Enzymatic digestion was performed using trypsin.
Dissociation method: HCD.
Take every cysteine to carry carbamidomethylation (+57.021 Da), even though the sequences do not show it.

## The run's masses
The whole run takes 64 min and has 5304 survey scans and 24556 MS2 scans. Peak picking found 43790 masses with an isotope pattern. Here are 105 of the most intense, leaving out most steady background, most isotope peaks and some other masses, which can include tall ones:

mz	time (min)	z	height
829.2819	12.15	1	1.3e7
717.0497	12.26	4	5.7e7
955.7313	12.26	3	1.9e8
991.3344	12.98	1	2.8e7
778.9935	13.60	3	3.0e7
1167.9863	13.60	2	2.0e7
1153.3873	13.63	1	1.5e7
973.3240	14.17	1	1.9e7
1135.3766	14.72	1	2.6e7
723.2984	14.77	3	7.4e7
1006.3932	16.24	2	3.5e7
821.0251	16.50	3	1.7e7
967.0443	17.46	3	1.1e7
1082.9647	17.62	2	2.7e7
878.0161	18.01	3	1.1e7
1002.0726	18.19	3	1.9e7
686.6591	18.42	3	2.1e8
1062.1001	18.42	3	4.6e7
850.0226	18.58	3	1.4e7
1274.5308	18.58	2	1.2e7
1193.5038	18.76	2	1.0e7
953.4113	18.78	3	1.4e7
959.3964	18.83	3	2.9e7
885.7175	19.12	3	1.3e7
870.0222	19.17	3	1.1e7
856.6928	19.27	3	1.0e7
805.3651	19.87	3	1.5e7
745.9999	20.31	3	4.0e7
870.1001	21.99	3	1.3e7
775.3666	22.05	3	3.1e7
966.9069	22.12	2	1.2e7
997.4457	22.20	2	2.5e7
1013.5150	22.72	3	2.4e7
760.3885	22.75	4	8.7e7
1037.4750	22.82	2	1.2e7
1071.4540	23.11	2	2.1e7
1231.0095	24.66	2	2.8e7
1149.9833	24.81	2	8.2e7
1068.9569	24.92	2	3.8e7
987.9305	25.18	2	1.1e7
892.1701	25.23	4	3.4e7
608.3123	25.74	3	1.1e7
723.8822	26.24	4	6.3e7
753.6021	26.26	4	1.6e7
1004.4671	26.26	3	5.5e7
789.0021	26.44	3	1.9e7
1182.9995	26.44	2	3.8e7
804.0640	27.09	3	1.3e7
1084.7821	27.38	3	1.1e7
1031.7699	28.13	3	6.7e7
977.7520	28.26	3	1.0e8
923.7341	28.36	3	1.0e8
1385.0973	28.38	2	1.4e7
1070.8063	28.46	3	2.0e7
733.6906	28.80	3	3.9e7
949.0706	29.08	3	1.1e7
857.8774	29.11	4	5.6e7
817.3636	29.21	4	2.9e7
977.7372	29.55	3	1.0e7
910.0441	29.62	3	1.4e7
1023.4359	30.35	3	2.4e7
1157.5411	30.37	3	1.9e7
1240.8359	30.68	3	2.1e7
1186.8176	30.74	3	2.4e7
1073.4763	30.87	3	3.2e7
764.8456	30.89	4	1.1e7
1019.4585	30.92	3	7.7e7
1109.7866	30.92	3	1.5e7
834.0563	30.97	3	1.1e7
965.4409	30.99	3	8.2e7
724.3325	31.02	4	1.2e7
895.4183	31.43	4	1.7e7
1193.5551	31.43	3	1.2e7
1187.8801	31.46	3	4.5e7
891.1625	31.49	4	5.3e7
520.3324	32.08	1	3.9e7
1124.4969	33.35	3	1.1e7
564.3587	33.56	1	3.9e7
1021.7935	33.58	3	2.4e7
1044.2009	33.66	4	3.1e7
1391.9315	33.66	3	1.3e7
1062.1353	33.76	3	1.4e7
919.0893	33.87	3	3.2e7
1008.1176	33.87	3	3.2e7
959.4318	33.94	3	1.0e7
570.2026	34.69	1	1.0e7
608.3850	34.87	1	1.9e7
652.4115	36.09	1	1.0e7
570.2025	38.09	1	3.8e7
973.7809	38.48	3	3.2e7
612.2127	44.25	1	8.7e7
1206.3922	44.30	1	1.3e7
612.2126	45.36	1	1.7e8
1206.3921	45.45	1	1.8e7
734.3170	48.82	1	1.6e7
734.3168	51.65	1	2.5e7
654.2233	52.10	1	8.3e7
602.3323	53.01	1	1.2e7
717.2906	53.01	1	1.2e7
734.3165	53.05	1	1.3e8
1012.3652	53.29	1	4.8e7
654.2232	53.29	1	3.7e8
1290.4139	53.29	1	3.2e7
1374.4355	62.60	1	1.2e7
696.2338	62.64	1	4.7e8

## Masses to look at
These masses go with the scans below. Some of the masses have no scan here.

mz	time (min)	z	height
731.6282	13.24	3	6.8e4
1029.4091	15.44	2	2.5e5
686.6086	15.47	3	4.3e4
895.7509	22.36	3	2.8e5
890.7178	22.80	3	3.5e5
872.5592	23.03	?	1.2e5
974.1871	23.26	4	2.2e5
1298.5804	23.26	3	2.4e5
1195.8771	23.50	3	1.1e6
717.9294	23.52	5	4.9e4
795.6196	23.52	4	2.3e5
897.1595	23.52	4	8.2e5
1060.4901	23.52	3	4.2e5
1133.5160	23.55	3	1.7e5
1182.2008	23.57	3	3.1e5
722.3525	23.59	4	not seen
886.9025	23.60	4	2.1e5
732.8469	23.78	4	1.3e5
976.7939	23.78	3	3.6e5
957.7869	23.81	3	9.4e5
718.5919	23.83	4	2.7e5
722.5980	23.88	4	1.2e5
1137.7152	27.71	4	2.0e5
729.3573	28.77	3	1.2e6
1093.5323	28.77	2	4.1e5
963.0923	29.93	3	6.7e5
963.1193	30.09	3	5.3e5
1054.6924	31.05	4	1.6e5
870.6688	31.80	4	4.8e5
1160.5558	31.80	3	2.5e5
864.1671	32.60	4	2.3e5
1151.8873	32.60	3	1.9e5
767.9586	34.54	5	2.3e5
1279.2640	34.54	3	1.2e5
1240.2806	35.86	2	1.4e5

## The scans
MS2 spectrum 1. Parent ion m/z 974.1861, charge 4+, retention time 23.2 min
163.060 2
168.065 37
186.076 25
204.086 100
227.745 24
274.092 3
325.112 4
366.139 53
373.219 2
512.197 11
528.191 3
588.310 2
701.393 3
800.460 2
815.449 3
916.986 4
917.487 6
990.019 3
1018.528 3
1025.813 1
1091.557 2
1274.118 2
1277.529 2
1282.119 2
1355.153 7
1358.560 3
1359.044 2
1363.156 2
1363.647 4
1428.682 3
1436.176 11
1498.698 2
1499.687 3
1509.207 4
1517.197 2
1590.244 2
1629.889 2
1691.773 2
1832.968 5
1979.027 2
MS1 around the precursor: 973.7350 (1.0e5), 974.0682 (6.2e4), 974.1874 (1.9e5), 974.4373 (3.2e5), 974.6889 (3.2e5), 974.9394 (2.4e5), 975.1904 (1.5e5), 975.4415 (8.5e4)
Sequence: GKAN[+2262.8143]STGTLVITNPTR with an M+1 precursor
Probability: 0.90
Matched peaks: 168.07 [oxonium HexNAc-2H2O], 186.08 [oxonium HexNAc-H2O], 204.09 [oxonium HexNAc], 274.09 [oxonium NeuAc-H2O], 366.14 [oxonium HexHexNAc], 373.22 [y3], 512.20 [oxonium HexHexNAcFuc], 528.19 [oxonium Hex2HexNAc], 588.31 [y5], 701.39 [y6], 800.46 [y7], 815.45 [Y0²⁺], 916.99 [Y1²⁺], 917.49 [Y1²⁺ 13C], 990.02 [Y1+Fuc²⁺], 1018.53 [Y2²⁺], 1091.56 [Y2+Fuc²⁺], 1629.89 [Y0], 1832.97 [Y1], 1979.03 [Y1+Fuc]

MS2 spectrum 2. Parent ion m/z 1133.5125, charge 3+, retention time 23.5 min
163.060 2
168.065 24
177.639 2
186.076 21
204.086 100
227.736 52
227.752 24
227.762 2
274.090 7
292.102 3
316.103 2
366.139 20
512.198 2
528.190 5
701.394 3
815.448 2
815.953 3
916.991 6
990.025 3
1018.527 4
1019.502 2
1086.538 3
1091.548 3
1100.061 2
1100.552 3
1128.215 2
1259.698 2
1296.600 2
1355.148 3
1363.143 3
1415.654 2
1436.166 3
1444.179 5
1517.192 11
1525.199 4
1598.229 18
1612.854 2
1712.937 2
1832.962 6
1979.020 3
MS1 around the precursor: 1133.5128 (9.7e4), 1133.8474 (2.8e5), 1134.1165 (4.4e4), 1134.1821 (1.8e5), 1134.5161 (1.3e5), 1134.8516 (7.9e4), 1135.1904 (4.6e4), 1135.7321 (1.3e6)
Sequence: none found

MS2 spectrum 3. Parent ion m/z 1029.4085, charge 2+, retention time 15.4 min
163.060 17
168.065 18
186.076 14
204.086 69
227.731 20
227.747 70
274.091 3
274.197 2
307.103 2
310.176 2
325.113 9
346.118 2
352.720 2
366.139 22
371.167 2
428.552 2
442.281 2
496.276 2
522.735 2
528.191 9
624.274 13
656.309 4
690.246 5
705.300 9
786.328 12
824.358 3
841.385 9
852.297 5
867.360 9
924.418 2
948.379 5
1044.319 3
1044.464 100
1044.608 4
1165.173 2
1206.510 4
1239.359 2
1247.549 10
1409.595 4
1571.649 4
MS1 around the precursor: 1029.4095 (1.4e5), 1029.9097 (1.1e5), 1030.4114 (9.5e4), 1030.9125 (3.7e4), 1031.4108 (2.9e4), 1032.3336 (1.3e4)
Sequence: AN[+1216.4229]CSVYK
Probability: 0.90
Matched peaks: 168.07 [oxonium HexNAc-2H2O], 186.08 [oxonium HexNAc-H2O], 204.09 [oxonium HexNAc], 310.18 [y2], 346.12 [b3], 366.14 [oxonium HexHexNAc], 496.28 [y4], 522.74 [Y1²⁺], 528.19 [oxonium Hex2HexNAc], 624.27 [Y2²⁺], 656.31 [y5], 705.30 [Y3²⁺], 786.33 [Y4²⁺], 841.39 [Y0], 867.36 [Y5²⁺], 1044.46 [Y1], 1247.55 [Y2], 1409.60 [Y3], 1571.65 [Y4]

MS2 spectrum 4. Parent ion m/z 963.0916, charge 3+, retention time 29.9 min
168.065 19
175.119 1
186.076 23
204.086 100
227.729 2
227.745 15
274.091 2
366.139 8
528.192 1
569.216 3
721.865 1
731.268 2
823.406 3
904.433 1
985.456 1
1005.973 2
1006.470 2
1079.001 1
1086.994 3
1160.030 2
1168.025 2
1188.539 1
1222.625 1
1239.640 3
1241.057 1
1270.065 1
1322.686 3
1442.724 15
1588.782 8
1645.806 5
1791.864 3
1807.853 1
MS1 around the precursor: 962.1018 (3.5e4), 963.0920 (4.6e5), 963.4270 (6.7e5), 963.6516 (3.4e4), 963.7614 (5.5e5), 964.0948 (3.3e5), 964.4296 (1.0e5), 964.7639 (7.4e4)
Sequence: none found

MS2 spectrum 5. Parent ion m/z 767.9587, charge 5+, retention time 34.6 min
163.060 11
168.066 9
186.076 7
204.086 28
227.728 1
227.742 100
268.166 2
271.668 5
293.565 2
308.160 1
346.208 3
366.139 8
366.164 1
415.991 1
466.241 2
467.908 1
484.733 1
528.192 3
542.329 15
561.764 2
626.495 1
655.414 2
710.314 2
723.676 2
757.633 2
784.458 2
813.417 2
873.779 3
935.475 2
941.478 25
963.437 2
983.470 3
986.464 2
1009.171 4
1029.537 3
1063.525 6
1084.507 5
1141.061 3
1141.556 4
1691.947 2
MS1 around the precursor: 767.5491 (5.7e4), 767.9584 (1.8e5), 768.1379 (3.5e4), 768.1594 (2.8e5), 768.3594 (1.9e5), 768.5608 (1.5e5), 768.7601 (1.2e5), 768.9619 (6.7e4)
Sequence: GSALHEDIYVLHDN[+1216.4229]GTLEIPVAQK
Probability: 0.90
Matched peaks: 168.07 [oxonium HexNAc-2H2O], 186.08 [oxonium HexNAc-H2O], 204.09 [oxonium HexNAc], 268.17 [int. PVA], 271.67 [y5²⁺], 346.21 [y3], 366.14 [oxonium HexHexNAc], 466.24 [b5], 484.73 [b9-H2O²⁺], 528.19 [oxonium Hex2HexNAc], 542.33 [y5], 655.41 [y6], 710.31 [b7], 784.46 [y7], 873.78 [Y0³⁺], 941.48 [Y1³⁺], 986.46 [b9], 1009.17 [Y2³⁺]

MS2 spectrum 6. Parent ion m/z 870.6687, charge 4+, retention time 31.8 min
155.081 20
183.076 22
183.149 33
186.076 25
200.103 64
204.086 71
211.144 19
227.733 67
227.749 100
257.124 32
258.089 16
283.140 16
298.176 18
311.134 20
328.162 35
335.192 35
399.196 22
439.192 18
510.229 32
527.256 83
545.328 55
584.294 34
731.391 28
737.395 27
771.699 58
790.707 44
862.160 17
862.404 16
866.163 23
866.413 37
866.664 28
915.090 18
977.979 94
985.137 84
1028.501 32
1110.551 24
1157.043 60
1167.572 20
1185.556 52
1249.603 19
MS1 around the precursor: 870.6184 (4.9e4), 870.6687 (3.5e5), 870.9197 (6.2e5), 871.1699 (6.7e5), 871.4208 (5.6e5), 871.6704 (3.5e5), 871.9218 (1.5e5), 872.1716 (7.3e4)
Sequence: AQGAAQPLSTGQGPCTPALEASHCSTGLGEPISTK
Probability: 0.90
Matched peaks: 155.08 [int. GP], 183.08 [b2-NH3], 183.15 [int. PL-CO], 200.10 [b2], 211.14 [int. PL], 257.12 [b3], 258.09 [int. PC], 283.14 [int. QGP], 298.18 [int. PLS], 311.13 [b4-NH3], 328.16 [b4], 335.19 [y3], 399.20 [b5], 510.23 [b6-NH3], 527.26 [b6], 545.33 [y5], 731.39 [y7], 737.40 [b8], 771.70 [y22³⁺], 790.71 [y23³⁺], 866.16 [p-H2O⁴⁺], 866.41 [p-NH3⁴⁺], 866.66 [p-NH3⁴⁺ 13C], 915.09 [y27³⁺], 977.98 [y19²⁺], 985.14 [y29³⁺], 1028.50 [y20²⁺], 1110.55 [b12], 1157.04 [y22²⁺], 1167.57 [b13], 1185.56 [y23²⁺], 1249.60 [y12]

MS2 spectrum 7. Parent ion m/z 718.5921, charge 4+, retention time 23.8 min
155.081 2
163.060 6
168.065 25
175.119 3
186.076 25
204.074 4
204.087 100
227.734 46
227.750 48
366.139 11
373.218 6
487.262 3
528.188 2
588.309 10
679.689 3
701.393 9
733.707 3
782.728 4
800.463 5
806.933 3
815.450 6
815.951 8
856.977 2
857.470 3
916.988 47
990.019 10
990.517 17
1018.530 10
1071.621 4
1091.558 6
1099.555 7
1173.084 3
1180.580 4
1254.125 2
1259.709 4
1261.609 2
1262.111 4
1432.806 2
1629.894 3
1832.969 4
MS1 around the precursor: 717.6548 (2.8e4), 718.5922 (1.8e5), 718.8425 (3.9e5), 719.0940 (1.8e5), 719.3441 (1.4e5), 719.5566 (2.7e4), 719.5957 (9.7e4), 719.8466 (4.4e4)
Sequence: GKAN[+1241.4545]STGTLVITNPTR
Probability: 0.90
Matched peaks: 168.07 [oxonium HexNAc-2H2O], 175.12 [y1], 186.08 [oxonium HexNAc-H2O], 204.09 [oxonium HexNAc], 366.14 [oxonium HexHexNAc], 373.22 [y3], 487.26 [y4], 528.19 [oxonium Hex2HexNAc], 588.31 [y5], 701.39 [y6], 800.46 [y7], 815.45 [Y0²⁺], 815.95 [Y0²⁺ 13C], 916.99 [Y1²⁺], 990.02 [Y1+Fuc²⁺], 990.52 [Y1+Fuc²⁺ 13C], 1018.53 [Y2²⁺], 1071.62 [y10], 1091.56 [Y2+Fuc²⁺], 1099.56 [Y3²⁺], 1180.58 [Y4²⁺], 1261.61 [Y5²⁺], 1262.11 [Y5²⁺ 13C], 1629.89 [Y0], 1832.97 [Y1]

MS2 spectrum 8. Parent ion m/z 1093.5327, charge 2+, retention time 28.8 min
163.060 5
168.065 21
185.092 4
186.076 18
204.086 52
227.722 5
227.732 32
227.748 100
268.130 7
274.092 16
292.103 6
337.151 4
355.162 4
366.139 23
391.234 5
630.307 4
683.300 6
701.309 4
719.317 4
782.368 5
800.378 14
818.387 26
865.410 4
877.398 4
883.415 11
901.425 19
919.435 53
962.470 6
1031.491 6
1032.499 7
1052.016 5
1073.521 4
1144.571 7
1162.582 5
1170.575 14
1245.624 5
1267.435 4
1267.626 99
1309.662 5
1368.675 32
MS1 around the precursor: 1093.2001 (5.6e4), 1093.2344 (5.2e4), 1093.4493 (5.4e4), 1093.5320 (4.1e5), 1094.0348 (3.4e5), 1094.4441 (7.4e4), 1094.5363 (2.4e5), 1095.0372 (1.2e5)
Sequence: TSPSTSSAVTPPPVGNQSGQSIS
Probability: 0.90
Matched peaks: 185.09 [int. SP], 268.13 [b3-H2O], 355.16 [b4-H2O], 391.23 [int. PPPV], 701.31 [b8-H2O], 719.32 [b8], 800.38 [b9-H2O], 818.39 [b9], 877.40 [y9], 901.43 [b10-H2O], 919.44 [b10], 1073.52 [y11], 1170.58 [y12], 1267.63 [y13], 1309.66 [b14], 1368.68 [y14]

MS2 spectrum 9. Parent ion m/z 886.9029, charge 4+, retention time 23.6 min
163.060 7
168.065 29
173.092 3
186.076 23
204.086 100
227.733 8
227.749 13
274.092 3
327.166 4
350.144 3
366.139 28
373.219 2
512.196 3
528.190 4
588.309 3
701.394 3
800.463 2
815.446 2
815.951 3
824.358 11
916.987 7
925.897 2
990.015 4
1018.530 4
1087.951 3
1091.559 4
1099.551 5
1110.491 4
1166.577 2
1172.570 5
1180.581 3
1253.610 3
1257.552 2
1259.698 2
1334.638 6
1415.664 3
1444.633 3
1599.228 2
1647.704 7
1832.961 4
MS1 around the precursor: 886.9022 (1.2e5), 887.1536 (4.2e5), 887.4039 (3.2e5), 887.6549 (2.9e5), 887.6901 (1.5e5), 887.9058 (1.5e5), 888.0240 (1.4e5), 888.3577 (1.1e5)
Sequence: GKANSTGTLVITNPTR carrying about 1915 Da of N-glycan of unsettled composition
Probability: 0.90
Matched peaks: 168.07 [oxonium HexNAc-2H2O], 186.08 [oxonium HexNAc-H2O], 204.09 [oxonium HexNAc], 366.14 [oxonium HexHexNAc], 373.22 [y3], 512.20 [oxonium HexHexNAcFuc], 528.19 [oxonium Hex2HexNAc], 588.31 [y5], 701.39 [y6], 800.46 [y7], 815.45 [Y0²⁺], 815.95 [Y0²⁺ 13C], 916.99 [Y1²⁺], 990.02 [Y1+Fuc²⁺], 1018.53 [Y2²⁺], 1091.56 [Y2+Fuc²⁺], 1099.55 [Y3²⁺], 1180.58 [Y4²⁺], 1259.70 [y12], 1832.96 [Y1]

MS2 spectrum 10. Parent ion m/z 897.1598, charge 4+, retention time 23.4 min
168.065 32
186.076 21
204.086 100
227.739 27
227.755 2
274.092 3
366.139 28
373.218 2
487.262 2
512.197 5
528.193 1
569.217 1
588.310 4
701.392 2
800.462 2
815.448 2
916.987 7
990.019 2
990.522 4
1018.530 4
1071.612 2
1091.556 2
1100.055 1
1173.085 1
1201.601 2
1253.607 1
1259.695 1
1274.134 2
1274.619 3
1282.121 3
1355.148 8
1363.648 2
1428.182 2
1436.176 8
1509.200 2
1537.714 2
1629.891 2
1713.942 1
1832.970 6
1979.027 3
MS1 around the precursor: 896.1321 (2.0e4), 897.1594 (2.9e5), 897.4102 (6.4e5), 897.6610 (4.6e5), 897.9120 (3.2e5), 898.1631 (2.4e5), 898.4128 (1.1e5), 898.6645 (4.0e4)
Sequence: GKANSTGTLVITNPTR, glycosylated (about 1956 Da of glycan, composition uncertain)
Probability: 0.90
Matched peaks: 168.07 [oxonium HexNAc-2H2O], 186.08 [oxonium HexNAc-H2O], 204.09 [oxonium HexNAc], 366.14 [oxonium HexHexNAc], 373.22 [y3], 487.26 [y4], 512.20 [oxonium HexHexNAcFuc], 528.19 [oxonium Hex2HexNAc], 588.31 [y5], 701.39 [y6], 800.46 [y7], 815.45 [Y0²⁺], 916.99 [Y1²⁺], 990.02 [Y1+Fuc²⁺], 990.52 [Y1+Fuc²⁺ 13C], 1018.53 [Y2²⁺], 1071.61 [y10], 1091.56 [Y2+Fuc²⁺], 1259.70 [y12], 1629.89 [Y0], 1832.97 [Y1], 1979.03 [Y1+Fuc]

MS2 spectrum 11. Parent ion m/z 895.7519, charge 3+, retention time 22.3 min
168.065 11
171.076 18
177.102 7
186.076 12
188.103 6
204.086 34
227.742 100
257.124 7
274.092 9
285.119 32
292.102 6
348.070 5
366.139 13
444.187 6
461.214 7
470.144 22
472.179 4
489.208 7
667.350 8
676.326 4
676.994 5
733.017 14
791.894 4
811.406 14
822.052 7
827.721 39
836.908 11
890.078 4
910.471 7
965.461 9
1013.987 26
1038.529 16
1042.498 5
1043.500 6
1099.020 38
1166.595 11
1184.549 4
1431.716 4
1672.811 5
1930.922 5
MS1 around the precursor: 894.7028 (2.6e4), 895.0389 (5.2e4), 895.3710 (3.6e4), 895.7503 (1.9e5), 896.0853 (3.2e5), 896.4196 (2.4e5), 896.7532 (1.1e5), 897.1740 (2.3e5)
Sequence: GFP[+15.9949]GNP[+15.9949]GPP[+15.9949]GSP[+15.9949]GAAGHQGAVGSP[+15.9949]GPAGPR
Probability: 0.35
Matched peaks: 177.10 [a2], 257.12 [int. QGA], 285.12 [int. P[+15.9949]GN], 461.21 [a5], 472.18 [b5-NH3], 489.21 [b5], 667.35 [y7], 811.41 [y9], 827.72 [y28³⁺], 836.91 [y19²⁺], 890.08 [p-NH3³⁺], 910.47 [y10], 965.46 [y22²⁺], 1013.99 [y23²⁺], 1038.53 [y12], 1042.50 [y24²⁺], 1099.02 [y25²⁺], 1166.60 [y13], 1184.55 [y27²⁺], 1431.72 [y16], 1672.81 [y19]

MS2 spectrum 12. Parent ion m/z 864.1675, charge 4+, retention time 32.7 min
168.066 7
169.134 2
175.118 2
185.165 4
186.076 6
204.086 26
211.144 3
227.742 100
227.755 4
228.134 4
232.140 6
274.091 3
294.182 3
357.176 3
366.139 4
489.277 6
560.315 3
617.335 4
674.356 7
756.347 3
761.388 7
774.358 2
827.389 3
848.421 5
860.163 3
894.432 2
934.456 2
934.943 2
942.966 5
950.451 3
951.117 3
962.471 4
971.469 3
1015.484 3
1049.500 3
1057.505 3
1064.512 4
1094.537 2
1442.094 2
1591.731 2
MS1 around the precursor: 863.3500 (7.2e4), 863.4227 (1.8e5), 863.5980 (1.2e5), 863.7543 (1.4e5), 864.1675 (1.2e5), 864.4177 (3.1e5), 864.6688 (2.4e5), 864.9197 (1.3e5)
Sequence: GAVESPSQAGPLETTSGPPVLGGNSNSNSSGGAGTVGR
Probability: 0.99
Matched peaks: 175.12 [y1], 228.13 [b3], 232.14 [y2], 294.18 [int. PPV], 357.18 [b4], 489.28 [y5], 560.32 [y6], 617.34 [y7], 674.36 [y8], 756.35 [b8], 761.39 [y9], 827.39 [b9], 848.42 [y10], 894.43 [y20²⁺], 942.97 [y21²⁺], 962.47 [y11], 971.47 [y22²⁺], 1049.50 [y12], 1094.54 [b12], 1591.73 [y18]

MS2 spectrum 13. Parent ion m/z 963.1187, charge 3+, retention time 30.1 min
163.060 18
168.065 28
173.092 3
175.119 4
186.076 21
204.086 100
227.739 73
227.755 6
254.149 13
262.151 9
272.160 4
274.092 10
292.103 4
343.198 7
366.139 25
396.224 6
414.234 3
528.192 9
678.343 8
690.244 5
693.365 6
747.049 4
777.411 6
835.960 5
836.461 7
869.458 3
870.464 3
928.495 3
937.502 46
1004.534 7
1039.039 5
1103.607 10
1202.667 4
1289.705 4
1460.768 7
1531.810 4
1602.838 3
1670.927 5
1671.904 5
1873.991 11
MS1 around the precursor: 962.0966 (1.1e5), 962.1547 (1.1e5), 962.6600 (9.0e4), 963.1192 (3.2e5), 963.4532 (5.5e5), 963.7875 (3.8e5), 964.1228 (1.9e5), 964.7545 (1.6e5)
Sequence: ATVAAGNSVVQVVNVSR carrying about 1216 Da of N-glycan of unsettled composition
Probability: 0.90
Matched peaks: 168.07 [oxonium HexNAc-2H2O], 173.09 [b2], 175.12 [y1], 186.08 [oxonium HexNAc-H2O], 204.09 [oxonium HexNAc], 254.15 [b3-H2O], 262.15 [y2], 272.16 [b3], 343.20 [b4], 366.14 [oxonium HexHexNAc], 396.22 [b5-H2O], 414.23 [b5], 528.19 [oxonium Hex2HexNAc], 747.05 [Y3³⁺], 835.96 [Y0²⁺], 836.46 [Y0²⁺ 13C], 870.46 [b10], 937.50 [Y1²⁺], 1039.04 [Y2²⁺], 1670.93 [Y0], 1873.99 [Y1]

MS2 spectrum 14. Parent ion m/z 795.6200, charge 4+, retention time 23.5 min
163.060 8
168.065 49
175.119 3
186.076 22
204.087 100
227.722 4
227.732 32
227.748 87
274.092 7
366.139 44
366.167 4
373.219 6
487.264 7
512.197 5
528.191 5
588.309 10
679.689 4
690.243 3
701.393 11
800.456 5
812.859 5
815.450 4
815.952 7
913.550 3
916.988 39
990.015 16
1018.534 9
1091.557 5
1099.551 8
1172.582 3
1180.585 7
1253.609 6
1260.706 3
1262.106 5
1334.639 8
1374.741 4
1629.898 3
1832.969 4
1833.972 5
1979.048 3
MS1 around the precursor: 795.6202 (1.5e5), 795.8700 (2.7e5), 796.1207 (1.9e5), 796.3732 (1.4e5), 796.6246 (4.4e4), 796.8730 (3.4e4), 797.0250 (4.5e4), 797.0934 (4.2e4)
Sequence: GKANSTGTLVITNPTR carrying about 1550 Da of N-glycan of unsettled composition
Probability: 0.90
Matched peaks: 168.07 [oxonium HexNAc-2H2O], 175.12 [y1], 186.08 [oxonium HexNAc-H2O], 204.09 [oxonium HexNAc], 366.14 [oxonium HexHexNAc], 373.22 [y3], 487.26 [y4], 512.20 [oxonium HexHexNAcFuc], 528.19 [oxonium Hex2HexNAc], 588.31 [y5], 701.39 [y6], 800.46 [y7], 815.45 [Y0²⁺], 815.95 [Y0²⁺ 13C], 913.55 [y8], 916.99 [Y1²⁺], 990.02 [Y1+Fuc²⁺], 1018.53 [Y2²⁺], 1091.56 [Y2+Fuc²⁺], 1099.55 [Y3²⁺], 1180.59 [Y4²⁺], 1629.90 [Y0], 1832.97 [Y1], 1833.97 [Y1 13C]

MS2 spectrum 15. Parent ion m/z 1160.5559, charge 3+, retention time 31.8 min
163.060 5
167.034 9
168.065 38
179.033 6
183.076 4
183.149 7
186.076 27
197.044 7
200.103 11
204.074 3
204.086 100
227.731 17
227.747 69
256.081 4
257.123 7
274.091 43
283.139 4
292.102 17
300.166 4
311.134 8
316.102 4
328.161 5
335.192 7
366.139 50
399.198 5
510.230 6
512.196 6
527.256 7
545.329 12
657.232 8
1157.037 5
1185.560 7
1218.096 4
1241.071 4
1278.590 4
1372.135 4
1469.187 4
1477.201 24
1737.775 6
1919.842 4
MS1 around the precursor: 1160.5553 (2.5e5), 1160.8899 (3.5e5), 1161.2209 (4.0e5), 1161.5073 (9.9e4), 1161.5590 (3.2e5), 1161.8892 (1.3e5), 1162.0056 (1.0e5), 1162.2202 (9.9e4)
Same neutral mass as scan 6, in a different charge state and at about the same time. Recurring here: scan 6's b3, b4, b5, b6, y3, y5, y22²⁺ and y23²⁺.
Sequence: AQGAAQPLSTGQGPCTPALEASHCSTGLGEPISTK
Probability: 0.90
Matched peaks: 183.08 [b2-NH3], 200.10 [b2], 257.12 [b3], 283.14 [int. QGP], 300.17 [a4], 311.13 [b4-NH3], 328.16 [b4], 335.19 [y3], 399.20 [b5], 510.23 [b6-NH3], 527.26 [b6], 545.33 [y5], 1157.04 [y22²⁺], 1185.56 [y23²⁺], 1241.07 [y24-NH3²⁺], 1372.14 [y27²⁺], 1477.20 [y29²⁺]

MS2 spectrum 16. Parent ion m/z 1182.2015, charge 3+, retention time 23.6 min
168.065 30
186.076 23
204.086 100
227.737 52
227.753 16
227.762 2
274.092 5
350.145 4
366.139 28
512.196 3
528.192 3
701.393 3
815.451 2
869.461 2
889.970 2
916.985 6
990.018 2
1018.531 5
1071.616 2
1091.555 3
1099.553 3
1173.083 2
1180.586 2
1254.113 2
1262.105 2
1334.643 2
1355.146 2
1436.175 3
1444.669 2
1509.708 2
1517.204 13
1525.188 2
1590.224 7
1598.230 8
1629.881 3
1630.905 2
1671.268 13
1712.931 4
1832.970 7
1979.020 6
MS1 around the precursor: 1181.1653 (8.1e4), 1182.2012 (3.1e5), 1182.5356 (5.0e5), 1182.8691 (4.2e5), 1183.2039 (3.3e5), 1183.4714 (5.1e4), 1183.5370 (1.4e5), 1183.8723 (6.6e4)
Sequence: no peptide assigned

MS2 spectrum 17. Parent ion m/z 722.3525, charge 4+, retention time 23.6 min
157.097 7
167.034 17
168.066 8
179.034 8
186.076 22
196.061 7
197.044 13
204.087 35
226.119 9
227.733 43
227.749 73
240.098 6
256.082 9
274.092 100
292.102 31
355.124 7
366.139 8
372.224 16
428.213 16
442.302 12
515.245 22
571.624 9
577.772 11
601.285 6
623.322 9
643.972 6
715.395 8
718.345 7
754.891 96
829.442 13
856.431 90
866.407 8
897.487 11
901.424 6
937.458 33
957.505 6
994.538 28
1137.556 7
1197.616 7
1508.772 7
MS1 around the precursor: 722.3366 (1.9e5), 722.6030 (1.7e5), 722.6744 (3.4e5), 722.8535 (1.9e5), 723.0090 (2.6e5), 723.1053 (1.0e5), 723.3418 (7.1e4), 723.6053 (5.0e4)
Sequence: EQDAKPPHSELPASDQAQQNGSEPVVK
Probability: 0.60
Matched peaks: 240.10 [b2-H2O], 355.12 [b3-H2O], 442.30 [y4], 601.29 [b17³⁺], 643.97 [b18³⁺], 715.40 [y7], 829.44 [y8], 901.42 [b17²⁺], 957.51 [y9]

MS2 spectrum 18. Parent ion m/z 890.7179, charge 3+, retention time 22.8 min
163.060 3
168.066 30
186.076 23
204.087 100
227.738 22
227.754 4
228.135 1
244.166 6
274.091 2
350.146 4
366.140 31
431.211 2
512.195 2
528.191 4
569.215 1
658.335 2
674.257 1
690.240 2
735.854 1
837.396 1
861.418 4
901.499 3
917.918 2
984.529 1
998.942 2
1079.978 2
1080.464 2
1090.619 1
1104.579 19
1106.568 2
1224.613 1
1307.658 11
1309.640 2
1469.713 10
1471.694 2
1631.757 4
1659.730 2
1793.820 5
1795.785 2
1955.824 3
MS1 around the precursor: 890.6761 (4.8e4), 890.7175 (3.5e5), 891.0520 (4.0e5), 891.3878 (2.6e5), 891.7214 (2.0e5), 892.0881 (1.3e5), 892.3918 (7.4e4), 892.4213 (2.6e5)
Sequence: LN[+1768.6395]LTTDPK
Probability: 0.90
Matched peaks: 168.07 [oxonium HexNAc-2H2O], 186.08 [oxonium HexNAc-H2O], 204.09 [oxonium HexNAc], 228.14 [b2], 244.17 [y2], 366.14 [oxonium HexHexNAc], 431.21 [int. LTTD], 512.20 [oxonium HexHexNAcFuc], 528.19 [oxonium Hex2HexNAc], 658.34 [b6], 901.50 [Y0], 1104.58 [Y1], 1307.66 [Y2], 1469.71 [Y3], 1631.76 [Y4], 1793.82 [Y5]

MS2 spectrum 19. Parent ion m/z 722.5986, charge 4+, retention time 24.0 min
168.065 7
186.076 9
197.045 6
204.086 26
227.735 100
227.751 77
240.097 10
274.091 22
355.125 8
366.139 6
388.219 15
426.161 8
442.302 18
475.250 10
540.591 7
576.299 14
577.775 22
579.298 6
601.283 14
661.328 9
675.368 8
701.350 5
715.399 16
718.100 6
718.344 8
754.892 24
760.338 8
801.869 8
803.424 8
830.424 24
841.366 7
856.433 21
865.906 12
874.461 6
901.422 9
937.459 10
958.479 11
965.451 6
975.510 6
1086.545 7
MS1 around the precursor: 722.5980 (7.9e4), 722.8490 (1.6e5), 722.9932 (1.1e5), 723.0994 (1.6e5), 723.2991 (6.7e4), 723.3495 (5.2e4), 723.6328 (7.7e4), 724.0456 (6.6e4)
Sequence: EQDAKPPHSELPASDQAQQN[+0.9840]GSEPVVK
Probability: 0.90
Matched peaks: 240.10 [b2-H2O], 355.13 [b3-H2O], 426.16 [b4-H2O], 442.30 [y4], 579.30 [y11²⁺], 601.28 [b17³⁺], 661.33 [int. PPHSEL], 715.40 [y7], 718.10 [p-H2O⁴⁺], 718.34 [p-NH3⁴⁺], 801.87 [b15²⁺], 830.42 [y8], 865.91 [b16²⁺], 901.42 [b17²⁺], 958.48 [y9], 965.45 [b18²⁺], 1086.55 [y10]

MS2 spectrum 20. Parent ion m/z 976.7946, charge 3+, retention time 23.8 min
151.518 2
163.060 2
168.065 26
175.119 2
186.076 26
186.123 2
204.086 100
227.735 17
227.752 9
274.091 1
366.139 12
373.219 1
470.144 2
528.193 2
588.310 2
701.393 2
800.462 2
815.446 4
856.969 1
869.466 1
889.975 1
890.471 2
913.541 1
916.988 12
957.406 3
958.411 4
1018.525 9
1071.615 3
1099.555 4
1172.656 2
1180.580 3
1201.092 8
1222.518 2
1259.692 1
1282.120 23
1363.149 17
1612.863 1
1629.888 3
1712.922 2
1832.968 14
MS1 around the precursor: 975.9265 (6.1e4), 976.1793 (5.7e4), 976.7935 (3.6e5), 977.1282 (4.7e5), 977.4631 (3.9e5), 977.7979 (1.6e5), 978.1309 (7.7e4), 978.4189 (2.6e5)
Sequence: GKAN[+1298.4760]STGTLVITNPTR
Probability: 0.90
Matched peaks: 168.07 [oxonium HexNAc-2H2O], 175.12 [y1], 186.08 [oxonium HexNAc-H2O], 186.12 [b2], 204.09 [oxonium HexNAc], 366.14 [oxonium HexHexNAc], 373.22 [y3], 528.19 [oxonium Hex2HexNAc], 588.31 [y5], 701.39 [y6], 800.46 [y7], 815.45 [Y0²⁺], 913.54 [y8], 916.99 [Y1²⁺], 1018.53 [Y2²⁺], 1071.62 [y10], 1099.56 [Y3²⁺], 1172.66 [y11], 1180.58 [Y4²⁺], 1259.69 [y12], 1629.89 [Y0], 1832.97 [Y1]

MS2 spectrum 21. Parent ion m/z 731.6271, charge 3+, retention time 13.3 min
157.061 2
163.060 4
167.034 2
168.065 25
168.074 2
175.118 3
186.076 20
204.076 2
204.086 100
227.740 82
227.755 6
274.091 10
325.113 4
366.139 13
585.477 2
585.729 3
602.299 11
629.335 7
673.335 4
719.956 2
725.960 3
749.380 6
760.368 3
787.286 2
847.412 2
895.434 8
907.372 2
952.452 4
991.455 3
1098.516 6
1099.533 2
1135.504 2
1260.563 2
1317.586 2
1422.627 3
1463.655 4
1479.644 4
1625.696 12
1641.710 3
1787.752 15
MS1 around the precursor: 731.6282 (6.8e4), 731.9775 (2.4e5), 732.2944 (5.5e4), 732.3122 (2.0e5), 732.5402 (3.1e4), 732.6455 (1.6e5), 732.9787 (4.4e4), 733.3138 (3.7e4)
Sequence: CSSGSSSSGSSSGSGSSSAGGGGAGAR
Probability: 0.90
Matched peaks: 175.12 [y1], 602.30 [y8], 673.34 [y9], 760.37 [y10], 991.46 [y13], 1135.50 [y15]

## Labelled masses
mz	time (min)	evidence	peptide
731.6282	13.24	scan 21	CSSGSSSSGSSSGSGSSSAGGGGAGAR
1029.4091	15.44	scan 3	AN[+1216.4229]CSVYK
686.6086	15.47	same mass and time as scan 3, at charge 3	AN[+1216.4229]CSVYK
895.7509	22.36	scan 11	GFP[+15.9949]GNP[+15.9949]GPP[+15.9949]GSP[+15.9949]GAAGHQGAVGSP[+15.9949]GPAGPR (only a guess)
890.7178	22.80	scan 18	LN[+1768.6395]LTTDPK
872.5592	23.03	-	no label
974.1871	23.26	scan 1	GKAN[+2262.8143]STGTLVITNPTR with an M+1 precursor
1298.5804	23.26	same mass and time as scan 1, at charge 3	GKAN[+2262.8143]STGTLVITNPTR with an M+1 precursor
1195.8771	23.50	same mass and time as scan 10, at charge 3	GKANSTGTLVITNPTR with an N-glycan of about 1956 Da, composition not settled
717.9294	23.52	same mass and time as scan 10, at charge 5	GKANSTGTLVITNPTR with an N-glycan of about 1956 Da, composition not settled
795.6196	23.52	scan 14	GKANSTGTLVITNPTR with an N-glycan of about 1550 Da, composition not settled
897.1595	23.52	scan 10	GKANSTGTLVITNPTR plus an N-glycan near 1956 Da; its composition is open
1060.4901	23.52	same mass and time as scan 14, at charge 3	GKANSTGTLVITNPTR plus an N-glycan near 1550 Da; its composition is open
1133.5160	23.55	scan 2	no label
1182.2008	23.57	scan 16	no label
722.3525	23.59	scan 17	EQDAKPPHSELPASDQAQQNGSEPVVK (uncertain)
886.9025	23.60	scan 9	GKANSTGTLVITNPTR with an N-glycan of about 1915 Da, composition not settled
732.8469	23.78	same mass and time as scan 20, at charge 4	GKAN[+1298.4760]STGTLVITNPTR
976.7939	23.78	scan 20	GKAN[+1298.4760]STGTLVITNPTR
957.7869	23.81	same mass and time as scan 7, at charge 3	GKAN[+1241.4545]STGTLVITNPTR
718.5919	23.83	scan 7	GKAN[+1241.4545]STGTLVITNPTR
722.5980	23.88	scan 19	EQDAKPPHSELPASDQAQQN[+0.9840]GSEPVVK
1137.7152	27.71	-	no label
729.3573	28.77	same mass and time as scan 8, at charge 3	TSPSTSSAVTPPPVGNQSGQSIS
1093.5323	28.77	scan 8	TSPSTSSAVTPPPVGNQSGQSIS
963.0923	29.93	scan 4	no label
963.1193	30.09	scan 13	ATVAAGNSVVQVVNVSR carrying about 1216 Da of N-glycan of unsettled composition
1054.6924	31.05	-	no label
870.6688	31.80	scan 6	AQGAAQPLSTGQGPCTPALEASHCSTGLGEPISTK
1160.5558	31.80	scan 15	AQGAAQPLSTGQGPCTPALEASHCSTGLGEPISTK
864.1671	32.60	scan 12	GAVESPSQAGPLETTSGPPVLGGNSNSNSSGGAGTVGR
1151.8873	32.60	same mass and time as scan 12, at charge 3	GAVESPSQAGPLETTSGPPVLGGNSNSNSSGGAGTVGR
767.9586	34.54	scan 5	GSALHEDIYVLHDN[+1216.4229]GTLEIPVAQK
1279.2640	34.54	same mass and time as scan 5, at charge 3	GSALHEDIYVLHDN[+1216.4229]GTLEIPVAQK
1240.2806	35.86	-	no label